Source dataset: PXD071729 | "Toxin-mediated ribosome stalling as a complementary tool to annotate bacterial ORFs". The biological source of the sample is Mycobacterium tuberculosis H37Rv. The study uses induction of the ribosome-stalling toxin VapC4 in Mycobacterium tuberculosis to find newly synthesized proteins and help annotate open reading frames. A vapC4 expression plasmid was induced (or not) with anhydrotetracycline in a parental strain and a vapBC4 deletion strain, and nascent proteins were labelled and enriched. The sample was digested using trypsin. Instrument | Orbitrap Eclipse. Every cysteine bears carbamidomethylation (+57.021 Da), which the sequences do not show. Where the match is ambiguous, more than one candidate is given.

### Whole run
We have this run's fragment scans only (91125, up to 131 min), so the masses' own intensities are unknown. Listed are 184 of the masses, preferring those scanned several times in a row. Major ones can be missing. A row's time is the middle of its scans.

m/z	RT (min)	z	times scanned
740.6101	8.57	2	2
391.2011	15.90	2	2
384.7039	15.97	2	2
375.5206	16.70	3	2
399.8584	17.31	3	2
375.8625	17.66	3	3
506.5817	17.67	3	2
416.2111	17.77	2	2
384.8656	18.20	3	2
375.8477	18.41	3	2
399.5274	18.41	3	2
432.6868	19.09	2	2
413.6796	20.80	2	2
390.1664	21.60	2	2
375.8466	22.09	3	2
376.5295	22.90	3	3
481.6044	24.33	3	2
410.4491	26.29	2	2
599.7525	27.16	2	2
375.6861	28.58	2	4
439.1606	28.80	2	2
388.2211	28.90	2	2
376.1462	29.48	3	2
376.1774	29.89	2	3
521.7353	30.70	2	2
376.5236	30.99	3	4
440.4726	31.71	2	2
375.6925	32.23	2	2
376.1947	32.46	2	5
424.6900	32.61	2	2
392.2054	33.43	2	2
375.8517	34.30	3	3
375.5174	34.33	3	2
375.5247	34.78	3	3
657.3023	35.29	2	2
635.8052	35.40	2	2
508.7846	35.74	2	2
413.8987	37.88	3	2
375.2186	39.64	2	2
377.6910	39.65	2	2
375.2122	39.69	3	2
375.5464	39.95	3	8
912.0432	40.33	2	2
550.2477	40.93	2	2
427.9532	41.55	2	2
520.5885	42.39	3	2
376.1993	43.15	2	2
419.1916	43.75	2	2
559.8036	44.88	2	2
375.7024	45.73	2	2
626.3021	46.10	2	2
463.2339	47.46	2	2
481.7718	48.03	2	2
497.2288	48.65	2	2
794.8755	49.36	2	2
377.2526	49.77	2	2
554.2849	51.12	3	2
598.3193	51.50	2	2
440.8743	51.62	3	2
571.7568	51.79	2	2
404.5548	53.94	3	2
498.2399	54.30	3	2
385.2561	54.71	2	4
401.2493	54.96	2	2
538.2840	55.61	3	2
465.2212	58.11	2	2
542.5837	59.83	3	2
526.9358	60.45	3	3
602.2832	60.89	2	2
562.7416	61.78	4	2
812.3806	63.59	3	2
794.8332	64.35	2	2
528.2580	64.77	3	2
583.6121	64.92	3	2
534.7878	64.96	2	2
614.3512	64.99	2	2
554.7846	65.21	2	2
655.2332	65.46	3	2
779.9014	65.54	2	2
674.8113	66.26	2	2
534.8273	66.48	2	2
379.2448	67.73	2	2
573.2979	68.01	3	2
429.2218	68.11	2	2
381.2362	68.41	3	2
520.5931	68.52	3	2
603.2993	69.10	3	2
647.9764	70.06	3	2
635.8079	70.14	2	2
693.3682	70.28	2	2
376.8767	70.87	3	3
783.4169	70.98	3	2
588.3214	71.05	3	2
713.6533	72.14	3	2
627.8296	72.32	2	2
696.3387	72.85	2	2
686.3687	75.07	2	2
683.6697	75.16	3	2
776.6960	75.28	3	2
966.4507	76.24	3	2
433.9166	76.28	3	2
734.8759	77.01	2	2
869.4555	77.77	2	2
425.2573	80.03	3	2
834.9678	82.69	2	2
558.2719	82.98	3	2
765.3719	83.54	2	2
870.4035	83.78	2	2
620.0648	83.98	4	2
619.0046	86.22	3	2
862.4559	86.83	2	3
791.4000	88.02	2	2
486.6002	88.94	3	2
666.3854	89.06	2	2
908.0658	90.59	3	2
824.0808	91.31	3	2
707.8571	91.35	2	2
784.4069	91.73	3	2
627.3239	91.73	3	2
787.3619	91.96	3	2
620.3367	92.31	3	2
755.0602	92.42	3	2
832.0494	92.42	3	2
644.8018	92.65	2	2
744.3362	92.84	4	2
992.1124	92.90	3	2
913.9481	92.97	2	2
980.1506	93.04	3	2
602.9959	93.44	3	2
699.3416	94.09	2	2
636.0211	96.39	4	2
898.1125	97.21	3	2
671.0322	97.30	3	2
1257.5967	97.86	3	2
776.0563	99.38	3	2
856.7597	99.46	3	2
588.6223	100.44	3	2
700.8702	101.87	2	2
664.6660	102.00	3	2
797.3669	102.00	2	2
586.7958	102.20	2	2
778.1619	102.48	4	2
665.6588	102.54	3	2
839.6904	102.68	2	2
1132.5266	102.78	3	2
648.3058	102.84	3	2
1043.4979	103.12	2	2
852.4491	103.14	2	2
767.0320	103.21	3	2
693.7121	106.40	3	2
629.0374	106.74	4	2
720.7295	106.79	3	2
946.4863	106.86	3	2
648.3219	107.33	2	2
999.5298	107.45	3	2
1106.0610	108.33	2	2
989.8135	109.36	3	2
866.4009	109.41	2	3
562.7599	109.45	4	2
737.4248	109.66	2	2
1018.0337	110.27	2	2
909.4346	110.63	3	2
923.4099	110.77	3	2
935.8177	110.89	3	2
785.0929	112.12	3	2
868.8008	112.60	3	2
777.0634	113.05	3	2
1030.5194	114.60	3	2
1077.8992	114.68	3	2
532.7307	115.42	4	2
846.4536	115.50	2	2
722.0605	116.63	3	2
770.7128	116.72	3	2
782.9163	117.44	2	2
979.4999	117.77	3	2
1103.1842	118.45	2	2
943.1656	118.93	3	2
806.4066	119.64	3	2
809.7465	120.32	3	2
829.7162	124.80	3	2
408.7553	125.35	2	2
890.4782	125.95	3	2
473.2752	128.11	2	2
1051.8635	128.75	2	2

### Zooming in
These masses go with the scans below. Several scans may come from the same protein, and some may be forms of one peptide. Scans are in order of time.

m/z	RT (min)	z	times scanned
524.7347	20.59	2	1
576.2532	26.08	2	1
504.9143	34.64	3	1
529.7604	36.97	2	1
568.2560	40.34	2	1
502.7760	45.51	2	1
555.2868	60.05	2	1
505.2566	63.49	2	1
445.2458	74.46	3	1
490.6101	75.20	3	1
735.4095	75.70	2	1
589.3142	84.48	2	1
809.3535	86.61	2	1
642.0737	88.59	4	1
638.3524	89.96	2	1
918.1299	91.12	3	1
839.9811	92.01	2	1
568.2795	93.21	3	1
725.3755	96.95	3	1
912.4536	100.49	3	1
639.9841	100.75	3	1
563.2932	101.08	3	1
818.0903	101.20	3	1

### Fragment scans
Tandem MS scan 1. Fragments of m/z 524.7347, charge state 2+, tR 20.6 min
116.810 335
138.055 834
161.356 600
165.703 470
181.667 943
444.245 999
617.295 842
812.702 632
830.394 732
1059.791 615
Assignment: AM[Oxidation]AAEDPEAK (0.60)
Annotation: 444.245 = y4 | 830.394 = y8

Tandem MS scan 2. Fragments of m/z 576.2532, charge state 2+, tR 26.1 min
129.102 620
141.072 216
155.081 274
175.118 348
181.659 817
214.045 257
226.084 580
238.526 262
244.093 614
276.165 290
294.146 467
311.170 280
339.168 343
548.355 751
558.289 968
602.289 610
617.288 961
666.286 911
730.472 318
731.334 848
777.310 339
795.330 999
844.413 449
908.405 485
Assignment: ENLEEM[Oxidation]NTR (0.99)
Annotation: 175.118 = y1 | 226.084 = b2-H2O | 244.093 = b2 | 276.165 = y2 | 339.168 = b3-H2O | 602.289 = y5-CH4SO | 666.286 = y5 | 731.334 = y6-CH4SO | 777.310 = y6-H2O | 795.330 = y6 | 844.413 = y7-CH4SO | 908.405 = y7

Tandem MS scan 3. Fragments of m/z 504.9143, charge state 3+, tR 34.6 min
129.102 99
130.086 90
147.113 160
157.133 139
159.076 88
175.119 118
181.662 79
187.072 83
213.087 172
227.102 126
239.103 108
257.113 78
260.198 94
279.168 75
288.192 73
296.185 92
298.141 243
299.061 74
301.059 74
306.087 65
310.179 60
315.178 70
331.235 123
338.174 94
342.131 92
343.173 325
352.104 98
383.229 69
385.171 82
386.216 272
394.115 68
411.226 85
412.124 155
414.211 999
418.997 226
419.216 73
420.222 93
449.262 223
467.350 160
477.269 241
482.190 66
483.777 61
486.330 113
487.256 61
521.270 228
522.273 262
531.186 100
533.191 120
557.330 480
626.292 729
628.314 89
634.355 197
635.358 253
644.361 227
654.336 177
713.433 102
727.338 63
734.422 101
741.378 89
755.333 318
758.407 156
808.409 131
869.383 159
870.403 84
Assignment: RGEAPDENSPEAIK (0.99)
Annotation: 129.102 = y1-H2O | 130.086 = y1-NH3 | 147.113 = y1 | 159.076 = internal GE-CO | 187.072 = internal GE | 213.087 = internal PD | 227.102 = internal PE | 260.198 = y2 | 279.168 = y5 2+ | 298.141 = internal EAP | 315.178 = a3 | 331.235 = y3 | 342.131 = internal PDE | 343.173 = b3 | 385.171 = internal SPEA | 386.216 = a4 | 411.226 = internal PEAI | 414.211 = b4 | 557.330 = y5 | 626.292 = b6 | 644.361 = y6 | 727.338 = a7 | 741.378 = y7-NH3 | 755.333 = b7 | 758.407 = y7 | 869.383 = b8

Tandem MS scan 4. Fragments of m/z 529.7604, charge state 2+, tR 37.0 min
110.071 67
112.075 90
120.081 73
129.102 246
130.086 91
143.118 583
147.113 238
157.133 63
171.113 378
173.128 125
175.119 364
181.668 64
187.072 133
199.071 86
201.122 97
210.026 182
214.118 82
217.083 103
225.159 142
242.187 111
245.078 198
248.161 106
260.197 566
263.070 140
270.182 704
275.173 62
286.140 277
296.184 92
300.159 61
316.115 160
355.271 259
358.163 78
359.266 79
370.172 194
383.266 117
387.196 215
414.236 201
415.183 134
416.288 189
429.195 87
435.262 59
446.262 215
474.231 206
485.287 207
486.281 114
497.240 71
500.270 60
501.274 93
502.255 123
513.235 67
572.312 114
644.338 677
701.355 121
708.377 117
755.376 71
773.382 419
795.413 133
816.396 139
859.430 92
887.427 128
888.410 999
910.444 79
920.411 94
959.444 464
Assignment: VADELGSPDR (0.99)
Annotation: 143.118 = a2 | 171.113 = b2 | 175.119 = y1 | 187.072 = internal AD | 217.083 = internal DE-CO | 245.078 = internal DE | 286.140 = b3 | 316.115 = internal ADE | 358.163 = internal DEL | 370.172 = y3-NH3 | 387.196 = y3 | 415.183 = b4 | 429.195 = internal ADEL | 474.231 = y4 | 513.235 = y5-H2O | 644.338 = y6 | 755.376 = y7-H2O | 773.382 = y7 | 888.410 = y8 | 959.444 = y9

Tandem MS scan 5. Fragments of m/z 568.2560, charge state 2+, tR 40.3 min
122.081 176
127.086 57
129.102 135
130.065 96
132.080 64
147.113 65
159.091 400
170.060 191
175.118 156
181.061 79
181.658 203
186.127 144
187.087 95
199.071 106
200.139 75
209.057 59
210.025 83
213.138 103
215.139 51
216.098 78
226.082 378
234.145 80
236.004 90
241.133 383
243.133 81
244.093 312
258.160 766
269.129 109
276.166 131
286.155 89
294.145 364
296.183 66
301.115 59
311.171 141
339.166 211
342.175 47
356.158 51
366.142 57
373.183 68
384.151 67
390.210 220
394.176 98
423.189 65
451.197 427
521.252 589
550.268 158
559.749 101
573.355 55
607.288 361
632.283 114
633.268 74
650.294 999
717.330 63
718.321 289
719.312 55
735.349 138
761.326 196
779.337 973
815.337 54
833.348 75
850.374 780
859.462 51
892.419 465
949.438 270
Compared with scan 2, the neutral mass is about 15.99 Da lighter. Recurring here: scan 2's b2, y1 and y2. Moved by the same mass: that scan's y5 to 650.294, y6 to 779.337, y7 to 892.419.
Assignment: ENLEEMNTR (0.99)
Annotation: 175.118 = y1 | 215.139 = internal LE-CO | 216.098 = a2 | 226.082 = b2-H2O | 243.133 = internal LE | 244.093 = b2 | 258.160 = y2-H2O | 276.166 = y2 | 339.166 = b3-H2O | 373.183 = y3-NH3 | 390.210 = y3 | 521.252 = y4 | 559.749 = prec-NH3 2+ | 632.283 = y5-H2O | 633.268 = y5-NH3 | 650.294 = y5 | 761.326 = y6-H2O | 779.337 = y6 | 892.419 = y7
Further peaks fit a co-eluting peptide: WVDQGVGCSK [z=2] - 147.113 = y1 | 234.145 = y2 | 286.155 = b2 | 394.176 = y3 | 451.197 = y4 | 550.268 = y5 | 607.288 = y6 | 735.349 = y7 | 850.374 = y8 | 949.438 = y9

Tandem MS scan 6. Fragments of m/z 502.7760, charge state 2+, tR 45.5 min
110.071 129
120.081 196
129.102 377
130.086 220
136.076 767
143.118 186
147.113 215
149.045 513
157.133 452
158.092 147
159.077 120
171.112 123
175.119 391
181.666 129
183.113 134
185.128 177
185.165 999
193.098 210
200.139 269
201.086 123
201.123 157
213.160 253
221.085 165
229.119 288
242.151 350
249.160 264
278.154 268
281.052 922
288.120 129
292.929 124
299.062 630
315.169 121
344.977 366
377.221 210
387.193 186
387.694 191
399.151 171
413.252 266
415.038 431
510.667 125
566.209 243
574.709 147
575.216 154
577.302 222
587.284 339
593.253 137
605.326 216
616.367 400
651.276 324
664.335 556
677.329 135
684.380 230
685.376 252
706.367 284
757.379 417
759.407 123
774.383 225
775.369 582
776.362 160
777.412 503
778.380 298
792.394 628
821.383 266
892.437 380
Assignment: VLQSAEVMK (0.99)
Annotation: 129.102 = y1-H2O | 130.086 = y1-NH3 | 147.113 = y1 | 185.165 = a2 | 213.160 = b2 | 278.154 = y2 | 288.120 = internal SAE | 377.221 = y3 | 387.694 = y7-H2O 2+ | 577.302 = y5 | 664.335 = y6 | 774.383 = y7-H2O | 775.369 = y7-NH3 | 792.394 = y7

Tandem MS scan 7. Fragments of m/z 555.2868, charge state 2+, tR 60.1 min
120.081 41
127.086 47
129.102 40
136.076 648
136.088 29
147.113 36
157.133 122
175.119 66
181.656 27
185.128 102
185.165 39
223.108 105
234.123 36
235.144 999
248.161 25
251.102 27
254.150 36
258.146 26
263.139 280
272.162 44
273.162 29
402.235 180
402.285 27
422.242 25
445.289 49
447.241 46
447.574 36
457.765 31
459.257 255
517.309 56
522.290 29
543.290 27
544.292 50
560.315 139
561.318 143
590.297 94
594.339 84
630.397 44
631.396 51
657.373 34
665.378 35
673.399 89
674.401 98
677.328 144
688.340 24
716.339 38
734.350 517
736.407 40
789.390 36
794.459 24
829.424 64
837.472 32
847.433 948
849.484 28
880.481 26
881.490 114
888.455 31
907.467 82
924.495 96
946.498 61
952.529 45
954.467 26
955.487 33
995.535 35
Assignment: YVLGSMGPGTK (0.99)
Annotation: 129.102 = y1-H2O | 136.076 = imm(Y) | 147.113 = y1 | 235.144 = a2 | 248.161 = y2 | 258.146 = internal LGS | 263.139 = b2 | 402.235 = y4 | 459.257 = y5 | 590.297 = y6 | 677.328 = y7 | 716.339 = y8-H2O | 734.350 = y8 | 829.424 = y9-H2O | 847.433 = y9 | 946.498 = y10

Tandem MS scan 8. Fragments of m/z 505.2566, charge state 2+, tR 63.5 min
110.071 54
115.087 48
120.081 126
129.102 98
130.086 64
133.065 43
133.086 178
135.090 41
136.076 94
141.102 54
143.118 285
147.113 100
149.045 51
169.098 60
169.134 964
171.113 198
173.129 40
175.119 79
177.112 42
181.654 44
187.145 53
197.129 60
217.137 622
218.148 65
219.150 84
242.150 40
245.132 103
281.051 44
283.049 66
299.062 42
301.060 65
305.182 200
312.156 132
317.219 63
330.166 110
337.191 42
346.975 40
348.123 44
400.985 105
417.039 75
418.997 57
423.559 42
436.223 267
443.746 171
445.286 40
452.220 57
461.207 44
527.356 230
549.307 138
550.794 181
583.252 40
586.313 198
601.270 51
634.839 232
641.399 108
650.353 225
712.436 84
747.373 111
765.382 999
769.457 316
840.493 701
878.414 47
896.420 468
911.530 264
Assignment: LMDTIMSAK (0.99)
Annotation: 129.102 = y1-H2O | 130.086 = y1-NH3 | 147.113 = y1 | 217.137 = a2 | 218.148 = y2 | 245.132 = b2 | 305.182 = y3 | 312.156 = internal DTI-H2O | 330.166 = internal DTI | 348.123 = internal MDT | 436.223 = y4 | 461.207 = b4 | 549.307 = y5 | 650.353 = y6 | 747.373 = y7-H2O | 765.382 = y7 | 878.414 = y8-H2O | 896.420 = y8

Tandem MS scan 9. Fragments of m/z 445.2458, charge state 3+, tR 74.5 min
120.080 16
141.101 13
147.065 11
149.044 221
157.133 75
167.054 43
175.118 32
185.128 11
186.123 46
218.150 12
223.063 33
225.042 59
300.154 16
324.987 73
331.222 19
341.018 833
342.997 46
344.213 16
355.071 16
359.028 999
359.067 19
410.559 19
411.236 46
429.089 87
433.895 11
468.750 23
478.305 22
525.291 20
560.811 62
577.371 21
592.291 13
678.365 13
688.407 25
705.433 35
Assignment: NVALDLVYDRR (0.90)
Annotation: 175.118 = y1 | 186.123 = a2 | 331.222 = y2 | 411.236 = y6 2+ | 468.750 = y7 2+ | 525.291 = y8 2+ | 560.811 = y9 2+ | 592.291 = y4-NH3

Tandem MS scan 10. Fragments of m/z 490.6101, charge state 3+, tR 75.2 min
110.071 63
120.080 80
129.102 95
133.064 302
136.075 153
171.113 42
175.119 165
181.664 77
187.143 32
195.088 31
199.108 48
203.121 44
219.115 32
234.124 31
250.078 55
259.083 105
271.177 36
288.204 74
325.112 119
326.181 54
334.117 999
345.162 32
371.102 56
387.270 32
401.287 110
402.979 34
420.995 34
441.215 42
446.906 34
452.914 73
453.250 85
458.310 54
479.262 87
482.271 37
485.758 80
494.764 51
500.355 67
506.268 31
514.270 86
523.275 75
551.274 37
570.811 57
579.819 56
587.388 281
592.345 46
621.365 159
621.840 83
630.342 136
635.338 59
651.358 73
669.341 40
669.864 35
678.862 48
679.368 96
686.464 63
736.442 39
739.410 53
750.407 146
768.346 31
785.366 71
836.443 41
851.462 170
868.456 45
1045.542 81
Assignment: LPTLGHTEYAVIR (0.99)
Annotation: 110.071 = imm(H) | 136.075 = imm(Y) | 175.119 = y1 | 271.177 = y2-NH3 | 288.204 = y2 | 387.270 = y3 | 452.914 = y12 3+ | 453.250 = y12 3+ isotope | 458.310 = y4 | 485.758 = y8-H2O 2+ | 494.764 = y8 2+ | 514.270 = y9-H2O 2+ | 523.275 = y9 2+ | 570.811 = y10-H2O 2+ | 579.819 = y10 2+ | 621.365 = y5 | 630.342 = y11 2+ | 669.864 = y12-H2O 2+ | 678.862 = y12 2+ | 750.407 = y6 | 851.462 = y7 | 1045.542 = y9

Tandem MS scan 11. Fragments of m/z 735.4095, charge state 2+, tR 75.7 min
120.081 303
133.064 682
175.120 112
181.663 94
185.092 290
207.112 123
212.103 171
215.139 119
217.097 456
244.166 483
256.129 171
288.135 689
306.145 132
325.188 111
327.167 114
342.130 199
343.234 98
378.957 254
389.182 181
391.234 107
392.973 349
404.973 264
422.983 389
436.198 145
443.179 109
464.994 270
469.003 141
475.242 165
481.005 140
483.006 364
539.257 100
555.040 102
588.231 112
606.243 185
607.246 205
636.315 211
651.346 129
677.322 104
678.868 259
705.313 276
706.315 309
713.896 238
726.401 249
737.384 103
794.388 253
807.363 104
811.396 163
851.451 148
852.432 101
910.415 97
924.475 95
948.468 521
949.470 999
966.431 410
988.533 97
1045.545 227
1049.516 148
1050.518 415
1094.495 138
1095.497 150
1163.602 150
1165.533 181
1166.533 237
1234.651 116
Same neutral mass as scan 10, in a different charge state and at about the same time. Recurring here: that scan's y1, y9 and y12 2+.
Assignment: LPTLGHTEYAVIR (0.85)
Annotation: 175.120 = y1 | 678.868 = y12 2+ | 726.401 = prec-H2O 2+ | 1045.545 = y9
Further peaks fit a co-eluting peptide: TTAPSAAPNILAQGDGTSITCR [z=3] - 436.198 = y3 | 636.315 = y5 | 794.388 = y7 | 811.396 = b9 | 924.475 = b10 | 966.431 = y9 | 1094.495 = y10 | 1165.533 = y11

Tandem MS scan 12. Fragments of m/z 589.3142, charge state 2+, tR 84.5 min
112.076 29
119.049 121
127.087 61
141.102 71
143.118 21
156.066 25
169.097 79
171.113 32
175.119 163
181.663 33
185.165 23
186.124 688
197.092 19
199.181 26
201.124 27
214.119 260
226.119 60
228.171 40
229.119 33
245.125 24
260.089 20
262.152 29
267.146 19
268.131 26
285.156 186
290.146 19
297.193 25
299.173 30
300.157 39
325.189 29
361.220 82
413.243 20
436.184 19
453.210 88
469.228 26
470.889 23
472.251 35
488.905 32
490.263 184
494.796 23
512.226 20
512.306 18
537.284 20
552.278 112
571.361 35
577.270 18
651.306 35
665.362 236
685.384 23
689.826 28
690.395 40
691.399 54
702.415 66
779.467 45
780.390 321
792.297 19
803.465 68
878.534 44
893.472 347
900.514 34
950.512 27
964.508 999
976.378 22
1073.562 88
Assignment: NVALDLVYDR (0.99)
Annotation: 143.118 = internal VA-CO | 171.113 = internal VA | 175.119 = y1 | 186.124 = a2 | 197.092 = b2-NH3 | 201.124 = internal LD-CO | 214.119 = b2 | 229.119 = internal LD | 267.146 = b3-H2O | 268.131 = b3-NH3 | 285.156 = b3 | 290.146 = y2 | 300.157 = internal ALD | 413.243 = internal ALDL | 436.184 = y3-NH3 | 453.210 = y3 | 552.278 = y4 | 665.362 = y5 | 780.390 = y6 | 893.472 = y7 | 964.508 = y8

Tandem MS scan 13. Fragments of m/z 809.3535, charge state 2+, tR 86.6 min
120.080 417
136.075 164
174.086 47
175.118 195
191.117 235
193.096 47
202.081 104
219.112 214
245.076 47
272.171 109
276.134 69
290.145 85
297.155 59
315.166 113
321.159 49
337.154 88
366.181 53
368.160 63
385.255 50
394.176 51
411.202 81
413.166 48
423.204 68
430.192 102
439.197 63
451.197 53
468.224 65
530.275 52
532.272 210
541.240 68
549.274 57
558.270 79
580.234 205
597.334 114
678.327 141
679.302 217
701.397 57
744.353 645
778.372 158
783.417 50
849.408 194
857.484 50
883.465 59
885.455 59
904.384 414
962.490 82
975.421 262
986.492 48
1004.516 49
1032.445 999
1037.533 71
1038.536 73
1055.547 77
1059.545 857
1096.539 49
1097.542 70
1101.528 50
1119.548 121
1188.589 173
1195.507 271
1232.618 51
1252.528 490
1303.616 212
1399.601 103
Assignment: FAFGYGACPDLEDR (0.99)
Annotation: 120.080 = imm(F) | 136.075 = imm(Y) | 175.118 = y1 | 191.117 = a2 | 219.112 = b2 | 245.076 = internal ED | 276.134 = internal AFG | 290.145 = y2 | 366.181 = b3 | 368.160 = internal FGY | 423.204 = b4 | 439.197 = internal AFGY | 532.272 = y4 | 744.353 = y6 | 904.384 = y7 | 975.421 = y8 | 1032.445 = y9 | 1195.507 = y10 | 1252.528 = y11 | 1399.601 = y12
Further peaks fit a co-eluting peptide: NSLDEPIAVVGMGCR [z=2] - 202.081 = b2 | 315.166 = b3 | 430.192 = b4 | 580.234 = y5 | 679.302 = y6 | 778.372 = y7 | 849.408 = y8 | 962.490 = y9 | 1059.545 = y10 | 1188.589 = y11 | 1303.616 = y12

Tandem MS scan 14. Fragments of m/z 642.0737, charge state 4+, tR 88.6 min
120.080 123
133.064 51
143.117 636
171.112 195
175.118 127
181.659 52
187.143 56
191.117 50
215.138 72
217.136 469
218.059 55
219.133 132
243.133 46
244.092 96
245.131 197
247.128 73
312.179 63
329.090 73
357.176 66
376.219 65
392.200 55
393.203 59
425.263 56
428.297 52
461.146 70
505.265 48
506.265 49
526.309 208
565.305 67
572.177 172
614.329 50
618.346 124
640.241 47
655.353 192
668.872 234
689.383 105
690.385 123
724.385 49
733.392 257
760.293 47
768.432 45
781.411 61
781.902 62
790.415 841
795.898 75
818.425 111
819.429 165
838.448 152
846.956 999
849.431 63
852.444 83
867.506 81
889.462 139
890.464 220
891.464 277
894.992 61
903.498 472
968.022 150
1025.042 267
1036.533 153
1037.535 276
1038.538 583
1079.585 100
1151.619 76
Assignment: GLEGCNEILNETRPDVLETIHR (0.99)
Annotation: 143.117 = a2 | 171.112 = b2 | 175.118 = y1 | 187.143 = internal TI-CO | 215.138 = internal TI | 218.059 = internal GC | 243.133 = internal LE | 244.092 = internal NE | 312.179 = y2 | 357.176 = b4 | 425.263 = y3 | 461.146 = internal EGCN | 526.309 = y4 | 618.346 = y10 2+ | 655.353 = y5 | 668.872 = y11 2+ | 724.385 = y12-H2O 2+ | 733.392 = y12 2+ | 760.293 = b7 | 768.432 = y6 | 781.411 = y13-H2O 2+ | 781.902 = y13-NH3 2+ | 790.415 = y13 2+ | 838.448 = y14-NH3 2+ | 846.956 = y14 2+ | 867.506 = y7 | 894.992 = y15-NH3 2+ | 903.498 = y15 2+ | 968.022 = y16 2+ | 1025.042 = y17 2+ | 1079.585 = y9
Further peaks fit a co-eluting peptide: MLFAEALETQK [z=2] - 245.131 = b2 | 376.219 = y3 | 392.200 = b3 | 505.265 = y4 | 689.383 = y6 | 818.425 = y7 | 889.462 = y8 | 1036.533 = y9

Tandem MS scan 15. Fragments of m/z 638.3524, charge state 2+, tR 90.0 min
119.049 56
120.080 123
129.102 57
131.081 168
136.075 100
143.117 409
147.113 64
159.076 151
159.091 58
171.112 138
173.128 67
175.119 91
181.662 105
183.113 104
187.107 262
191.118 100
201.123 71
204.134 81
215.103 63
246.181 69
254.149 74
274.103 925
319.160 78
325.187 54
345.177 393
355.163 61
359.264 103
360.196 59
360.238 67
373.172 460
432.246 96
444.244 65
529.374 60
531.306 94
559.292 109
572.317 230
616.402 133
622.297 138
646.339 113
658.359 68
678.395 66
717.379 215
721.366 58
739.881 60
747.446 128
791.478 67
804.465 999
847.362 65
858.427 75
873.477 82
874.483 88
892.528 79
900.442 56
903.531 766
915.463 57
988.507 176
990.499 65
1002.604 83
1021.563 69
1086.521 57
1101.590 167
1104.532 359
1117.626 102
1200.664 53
Assignment: SADVVGMSGLLVK (0.99)
Annotation: 129.102 = y1-H2O | 131.081 = a2 | 143.117 = internal GL-CO | 147.113 = y1 | 159.076 = b2 | 171.112 = internal GL | 187.107 = internal DV-CO | 215.103 = internal DV | 246.181 = y2 | 274.103 = b3 | 345.177 = a4 | 355.163 = b4-H2O | 359.264 = y3 | 373.172 = b4 | 529.374 = y5 | 616.402 = y6 | 747.446 = y7 | 804.465 = y8 | 903.531 = y9 | 1002.604 = y10 | 1117.626 = y11
Further peaks fit a co-eluting peptide: ISAYDYVLDSTIPDKGR [z=3] - 175.119 = y1 | 201.123 = b2 | 360.238 = y3 | 572.317 = y5 | 873.477 = y8 | 988.507 = y9 | 1101.590 = y10 | 1200.664 = y11

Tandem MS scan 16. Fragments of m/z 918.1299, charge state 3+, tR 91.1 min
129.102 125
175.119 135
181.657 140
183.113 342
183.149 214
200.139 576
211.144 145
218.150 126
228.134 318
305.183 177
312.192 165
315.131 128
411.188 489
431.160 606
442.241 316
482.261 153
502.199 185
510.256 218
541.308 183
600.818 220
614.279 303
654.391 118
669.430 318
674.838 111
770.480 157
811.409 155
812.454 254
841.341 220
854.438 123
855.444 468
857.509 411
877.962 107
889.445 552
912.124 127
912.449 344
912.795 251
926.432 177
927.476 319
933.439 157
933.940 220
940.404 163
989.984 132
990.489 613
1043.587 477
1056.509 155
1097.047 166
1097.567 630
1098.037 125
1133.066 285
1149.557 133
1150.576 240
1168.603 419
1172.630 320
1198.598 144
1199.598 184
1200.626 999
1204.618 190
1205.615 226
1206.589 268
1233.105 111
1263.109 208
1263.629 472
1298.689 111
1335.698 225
Assignment: QVLNSVFLHECQEAGLDSAIVHASK (0.90)
Annotation: 129.102 = y1-H2O | 200.139 = a2 | 228.134 = b2 | 305.183 = y3 | 442.241 = y4 | 541.308 = y5 | 654.391 = y6 | 812.454 = y8 | 912.124 = prec-H2O 3+ | 912.449 = prec-NH3 3+ | 926.432 = y17 2+ | 927.476 = y9 | 1056.509 = y19 2+ | 1097.047 = y20-H2O 2+ | 1098.037 = b20-NH3 2+ | 1149.557 = y21 2+ | 1150.576 = b10-NH3 | 1206.589 = y22 2+ | 1263.109 = y23 2+
Further peaks fit a co-eluting peptide: ANEVEAPM[Oxidation]ADPPTDVPITPCELTAAK [z=3] - 218.150 = y2 | 315.131 = b3 | 614.279 = b6 | 889.445 = y8 | 990.489 = y9 | 1200.626 = y11

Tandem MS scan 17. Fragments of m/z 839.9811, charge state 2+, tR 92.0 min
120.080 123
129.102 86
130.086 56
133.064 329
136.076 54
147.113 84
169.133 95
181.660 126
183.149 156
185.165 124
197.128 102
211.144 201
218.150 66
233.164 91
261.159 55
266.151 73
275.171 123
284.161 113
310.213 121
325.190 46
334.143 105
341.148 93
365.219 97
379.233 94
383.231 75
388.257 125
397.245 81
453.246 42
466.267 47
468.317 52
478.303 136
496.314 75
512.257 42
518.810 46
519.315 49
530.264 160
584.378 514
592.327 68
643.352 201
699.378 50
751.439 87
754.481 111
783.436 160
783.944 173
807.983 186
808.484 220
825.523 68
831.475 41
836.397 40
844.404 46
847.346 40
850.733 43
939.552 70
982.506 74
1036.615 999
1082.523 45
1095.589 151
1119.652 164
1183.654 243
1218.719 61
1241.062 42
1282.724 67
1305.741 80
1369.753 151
Assignment: IPVSVM[Oxidation]PNAGLPVLGAK (0.99)
Annotation: 129.102 = y1-H2O | 130.086 = y1-NH3 | 147.113 = y1 | 169.133 = internal PV-CO | 183.149 = a2 | 197.128 = internal PV | 211.144 = b2 | 218.150 = y2 | 266.151 = internal PVS-H2O | 275.171 = y3 | 284.161 = internal PVS | 310.213 = b3 | 334.143 = internal SVM[Oxidation] | 379.233 = b4-H2O | 383.231 = internal PVSV | 388.257 = y4 | 397.245 = b4 | 453.246 = internal PNAGL | 468.317 = a5 | 478.303 = b5-H2O | 496.314 = b5 | 518.810 = y11 2+ | 519.315 = y11 2+ isotope | 530.264 = internal PVSVM[Oxidation] | 584.378 = y6 | 592.327 = y12 2+ | 643.352 = b6 | 751.439 = y16-CH4SO 2+ | 754.481 = y8 | 783.436 = y16 2+ | 783.944 = y16 2+ isotope | 807.983 = prec-CH4SO 2+ | 808.484 = y9-NH3 | 825.523 = y9 | 831.475 = prec-NH3 2+ | 939.552 = y10 | 982.506 = b10 | 1036.615 = y11 | 1095.589 = b11 | 1119.652 = y12-CH4SO | 1183.654 = y12 | 1218.719 = y13-CH4SO | 1282.724 = y13 | 1369.753 = y14

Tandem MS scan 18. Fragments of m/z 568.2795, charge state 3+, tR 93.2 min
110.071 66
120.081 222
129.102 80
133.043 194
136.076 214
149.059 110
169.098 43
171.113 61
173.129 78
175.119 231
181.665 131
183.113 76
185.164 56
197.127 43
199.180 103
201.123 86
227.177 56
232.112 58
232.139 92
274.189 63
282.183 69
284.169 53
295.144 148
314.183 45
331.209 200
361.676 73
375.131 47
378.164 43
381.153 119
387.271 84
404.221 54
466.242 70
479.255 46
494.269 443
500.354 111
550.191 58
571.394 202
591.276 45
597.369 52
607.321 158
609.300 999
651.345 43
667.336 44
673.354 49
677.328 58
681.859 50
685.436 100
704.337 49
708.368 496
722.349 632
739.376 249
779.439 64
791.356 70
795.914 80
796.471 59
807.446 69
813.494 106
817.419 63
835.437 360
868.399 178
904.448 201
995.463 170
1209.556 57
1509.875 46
Assignment: DGAHLLDLCVDYVGR (0.99)
Annotation: 110.071 = imm(H) | 133.043 = imm(C(cam)) | 136.076 = imm(Y) | 175.119 = y1 | 199.180 = internal LL-CO | 227.177 = internal LL | 232.139 = y2 | 314.183 = y3-NH3 | 331.209 = y3 | 361.676 = b7 2+ | 375.131 = internal CVD | 378.164 = internal VDY | 381.153 = b4 | 494.269 = y4 | 607.321 = b6 | 609.300 = y5 | 704.337 = b7-H2O | 708.368 = y6 | 722.349 = b7 | 817.419 = b8-H2O | 835.437 = b8 | 868.399 = y7 | 995.463 = b9 | 1209.556 = b11

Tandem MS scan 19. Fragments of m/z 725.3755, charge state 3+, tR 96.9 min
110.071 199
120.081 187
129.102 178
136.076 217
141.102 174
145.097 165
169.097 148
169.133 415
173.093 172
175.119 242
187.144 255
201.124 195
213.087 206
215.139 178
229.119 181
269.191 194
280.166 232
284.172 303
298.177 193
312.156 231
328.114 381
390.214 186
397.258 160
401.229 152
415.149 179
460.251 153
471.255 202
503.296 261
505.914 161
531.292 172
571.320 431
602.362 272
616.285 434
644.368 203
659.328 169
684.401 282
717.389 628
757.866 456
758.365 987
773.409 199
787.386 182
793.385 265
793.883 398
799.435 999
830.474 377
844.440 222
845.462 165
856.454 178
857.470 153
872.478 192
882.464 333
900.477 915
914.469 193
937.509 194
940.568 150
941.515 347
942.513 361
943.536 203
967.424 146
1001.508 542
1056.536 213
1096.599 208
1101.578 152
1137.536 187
Assignment: TAADKHLYDTDLLDVLSQR (0.99)
Annotation: 110.071 = imm(H) | 136.076 = imm(Y) | 145.097 = a2 | 173.093 = b2 | 175.119 = y1 | 390.214 = y3 | 503.296 = y4 | 571.320 = y10-H2O 2+ | 602.362 = y5 | 616.285 = b11 2+ | 717.389 = y6 | 830.474 = y7 | 844.440 = y14 2+ | 1001.508 = y17 2+

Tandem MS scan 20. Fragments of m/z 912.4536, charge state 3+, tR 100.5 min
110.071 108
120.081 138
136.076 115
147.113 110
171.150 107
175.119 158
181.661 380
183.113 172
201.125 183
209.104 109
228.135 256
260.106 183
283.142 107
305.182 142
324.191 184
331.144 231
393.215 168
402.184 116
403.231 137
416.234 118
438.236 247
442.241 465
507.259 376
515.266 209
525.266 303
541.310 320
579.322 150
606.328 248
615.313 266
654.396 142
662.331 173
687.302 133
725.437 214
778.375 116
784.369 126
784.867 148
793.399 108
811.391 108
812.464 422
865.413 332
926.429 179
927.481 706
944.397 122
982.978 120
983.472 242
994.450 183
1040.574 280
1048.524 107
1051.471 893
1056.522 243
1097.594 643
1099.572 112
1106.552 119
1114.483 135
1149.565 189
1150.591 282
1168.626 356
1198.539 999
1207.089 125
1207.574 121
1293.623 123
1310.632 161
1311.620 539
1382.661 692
Compared with scan 16, this peptide measures about 17.03 Da lighter. Shared peaks include scan 16's y4, y5, y6, y8, y9, y17 2+, y19 2+ and y21 2+.
Assignment: [Gln->pyro-Glu]-QVLNSVFLHECQEAGLDSAIVHASK (0.99)
Annotation: 110.071 = imm(H) | 120.081 = imm(F) | 147.113 = y1 | 183.113 = a2 | 209.104 = internal HA | 228.135 = internal LN | 305.182 = y3 | 324.191 = b3 | 438.236 = b4 | 442.241 = y4 | 507.259 = b5-H2O | 525.266 = b5 | 541.310 = y5 | 606.328 = b6-H2O | 654.396 = y6 | 725.437 = y7 | 784.369 = b13 2+ | 784.867 = y15-NH3 2+ | 812.464 = y8 | 926.429 = y17 2+ | 927.481 = y9 | 982.978 = y18 2+ | 983.472 = y18 2+ isotope | 1040.574 = y10 | 1056.522 = y19 2+ | 1097.594 = y11 | 1149.565 = y21 2+ | 1150.591 = b10 | 1168.626 = y12 | 1207.089 = b22-H2O 2+ | 1207.574 = b22-NH3 2+ | 1310.632 = b11
Further peaks fit a co-eluting peptide: AMGAIALFGESYPDEVR [z=2] - 175.119 = y1 | 260.106 = b3 | 331.144 = b4 | 403.231 = y3 | 515.266 = b6 | 615.313 = y5 | 778.375 = y6 | 994.450 = y8 | 1051.471 = y9 | 1198.539 = y10 | 1311.620 = y11 | 1382.661 = y12

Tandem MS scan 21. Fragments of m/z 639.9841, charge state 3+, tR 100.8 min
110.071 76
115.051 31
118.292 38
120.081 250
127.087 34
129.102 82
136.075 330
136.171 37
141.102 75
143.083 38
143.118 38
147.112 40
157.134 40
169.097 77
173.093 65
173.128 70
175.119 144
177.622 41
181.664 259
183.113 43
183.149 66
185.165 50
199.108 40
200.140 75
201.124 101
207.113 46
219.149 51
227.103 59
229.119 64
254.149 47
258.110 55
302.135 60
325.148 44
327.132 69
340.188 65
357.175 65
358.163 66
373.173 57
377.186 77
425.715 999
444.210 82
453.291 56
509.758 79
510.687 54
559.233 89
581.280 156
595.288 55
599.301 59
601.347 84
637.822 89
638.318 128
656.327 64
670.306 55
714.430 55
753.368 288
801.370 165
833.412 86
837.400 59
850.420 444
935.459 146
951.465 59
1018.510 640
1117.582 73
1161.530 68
Assignment: SDVAADIEVPAPPFW[Trp->Kynurenin]GSR (0.85)
Annotation: 120.081 = imm(F) | 141.102 = internal PA-CO | 143.083 = internal AA | 169.097 = internal PA | 175.119 = y1 | 201.124 = internal DI-CO | 229.119 = internal DI | 258.110 = internal AAD | 302.135 = b3 | 357.175 = internal DVAA | 358.163 = internal DIE | 373.173 = b4 | 377.186 = y6 2+ | 425.715 = y7 2+ | 444.210 = b5 | 509.758 = y9 2+ | 559.233 = b6 | 753.368 = y6 | 801.370 = b8 | 850.420 = y7 | 1018.510 = y9 | 1117.582 = y10

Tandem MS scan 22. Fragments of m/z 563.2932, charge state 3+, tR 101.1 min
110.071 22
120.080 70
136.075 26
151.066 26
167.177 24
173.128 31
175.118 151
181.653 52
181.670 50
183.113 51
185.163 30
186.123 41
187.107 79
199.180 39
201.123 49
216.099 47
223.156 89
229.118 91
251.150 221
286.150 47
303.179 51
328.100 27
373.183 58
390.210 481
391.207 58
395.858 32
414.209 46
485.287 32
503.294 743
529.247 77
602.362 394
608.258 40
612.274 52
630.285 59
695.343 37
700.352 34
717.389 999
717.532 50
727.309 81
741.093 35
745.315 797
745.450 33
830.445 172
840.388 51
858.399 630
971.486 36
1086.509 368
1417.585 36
Against scan 19, the neutral mass is about 486.25 Da lighter. Shared peaks include that scan's y1, y3, y4, y5 and y6.
Assignment: HLYDTDLLDVLSQR (0.99)
Annotation: 110.071 = imm(H) | 136.075 = imm(Y) | 173.128 = internal LS-CO | 175.118 = y1 | 183.113 = internal LS-H2O | 201.123 = internal LS | 216.099 = internal SQ | 223.156 = a2 | 229.118 = internal DL | 251.150 = b2 | 286.150 = y2-NH3 | 303.179 = y2 | 373.183 = y3-NH3 | 390.210 = y3 | 414.209 = b3 | 485.287 = y4-H2O | 503.294 = y4 | 529.247 = b4 | 602.362 = y5 | 612.274 = b5-H2O | 630.285 = b5 | 717.389 = y6 | 727.309 = b6-H2O | 745.315 = b6 | 840.388 = b7-H2O | 858.399 = b7 | 971.486 = b8 | 1086.509 = b9

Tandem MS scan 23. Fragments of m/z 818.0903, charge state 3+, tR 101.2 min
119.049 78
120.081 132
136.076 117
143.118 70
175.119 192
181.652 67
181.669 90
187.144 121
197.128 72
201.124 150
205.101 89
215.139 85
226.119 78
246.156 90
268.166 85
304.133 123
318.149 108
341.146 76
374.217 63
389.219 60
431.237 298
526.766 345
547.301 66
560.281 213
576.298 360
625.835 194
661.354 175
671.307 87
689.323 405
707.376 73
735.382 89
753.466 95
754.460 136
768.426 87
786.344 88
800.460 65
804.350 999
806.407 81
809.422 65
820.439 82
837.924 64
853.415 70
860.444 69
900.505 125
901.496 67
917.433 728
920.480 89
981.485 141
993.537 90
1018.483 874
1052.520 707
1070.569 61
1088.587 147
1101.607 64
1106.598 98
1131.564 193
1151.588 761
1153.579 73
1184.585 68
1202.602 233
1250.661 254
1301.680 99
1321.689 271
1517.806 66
Assignment: TMALVAEHGAAVVALTIDEEGQAR (0.99)
Annotation: 175.119 = y1 | 187.144 = internal LT-CO | 197.128 = internal LT-H2O | 205.101 = a2 | 215.139 = internal LT | 246.156 = y2 | 304.133 = b3 | 374.217 = y3 | 431.237 = y4 | 526.766 = b11 2+ | 560.281 = y5 | 576.298 = b12 2+ | 625.835 = b13 2+ | 661.354 = b14 2+ | 671.307 = y6-H2O | 689.323 = y6 | 768.426 = b16 2+ | 786.344 = y7-H2O | 804.350 = y7 | 853.415 = b8 | 860.444 = y17-NH3 2+ | 917.433 = y8 | 981.485 = b10 | 1018.483 = y9 | 1052.520 = b11 | 1131.564 = y10 | 1151.588 = b12 | 1184.585 = y11-H2O | 1202.602 = y11 | 1250.661 = b13 | 1301.680 = y12 | 1321.689 = b14 | 1517.806 = b16-H2O

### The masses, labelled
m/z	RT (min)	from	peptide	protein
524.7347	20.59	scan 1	AM[Oxidation]AAEDPEAK (uncertain)	metH, if the peptide is right
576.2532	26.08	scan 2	ENLEEM[Oxidation]NTR	metH
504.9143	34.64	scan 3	RGEAPDENSPEAIK	metH
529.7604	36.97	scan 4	VADELGSPDR	metH
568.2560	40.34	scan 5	ENLEEMNTR	metH
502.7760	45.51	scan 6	VLQSAEVMK	metH
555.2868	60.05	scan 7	YVLGSMGPGTK	metH
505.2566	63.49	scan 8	LMDTIMSAK	metH
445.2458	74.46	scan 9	NVALDLVYDRR	metH
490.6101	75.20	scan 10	LPTLGHTEYAVIR	metH
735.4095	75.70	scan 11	LPTLGHTEYAVIR	metH
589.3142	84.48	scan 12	NVALDLVYDR	metH
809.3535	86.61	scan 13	FAFGYGACPDLEDR	metH
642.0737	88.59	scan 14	GLEGCNEILNETRPDVLETIHR	metH
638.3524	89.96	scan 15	SADVVGMSGLLVK	metH
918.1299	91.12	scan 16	QVLNSVFLHECQEAGLDSAIVHASK	metH
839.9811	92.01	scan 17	IPVSVM[Oxidation]PNAGLPVLGAK	metH
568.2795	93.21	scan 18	DGAHLLDLCVDYVGR	metH
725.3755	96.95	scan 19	TAADKHLYDTDLLDVLSQR	metH
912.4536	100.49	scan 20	[Gln->pyro-Glu]-QVLNSVFLHECQEAGLDSAIVHASK	metH
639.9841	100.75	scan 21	SDVAADIEVPAPPFW[Trp->Kynurenin]GSR	metH
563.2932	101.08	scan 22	HLYDTDLLDVLSQR	metH
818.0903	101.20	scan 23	TMALVAEHGAAVVALTIDEEGQAR	metH

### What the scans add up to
- Scans 2, 3, 4, 5, 6, 7, 8, 9, 10, 11, 12, 13, 14, 15, 16, 17, 18, 19, 20, 21, 22 and 23: 19 peptides of Methionine synthase (metH, O33259). These scans cover residues 2-20, 44-65, 110-119, 122-145, 251-267, 380-394, 456-479, 562-586, 599-609, 702-710, 780-792, 799-807, 851-873, 908-925 and 1136-1149 of its 1192 residues. Scan 1 may belong here too.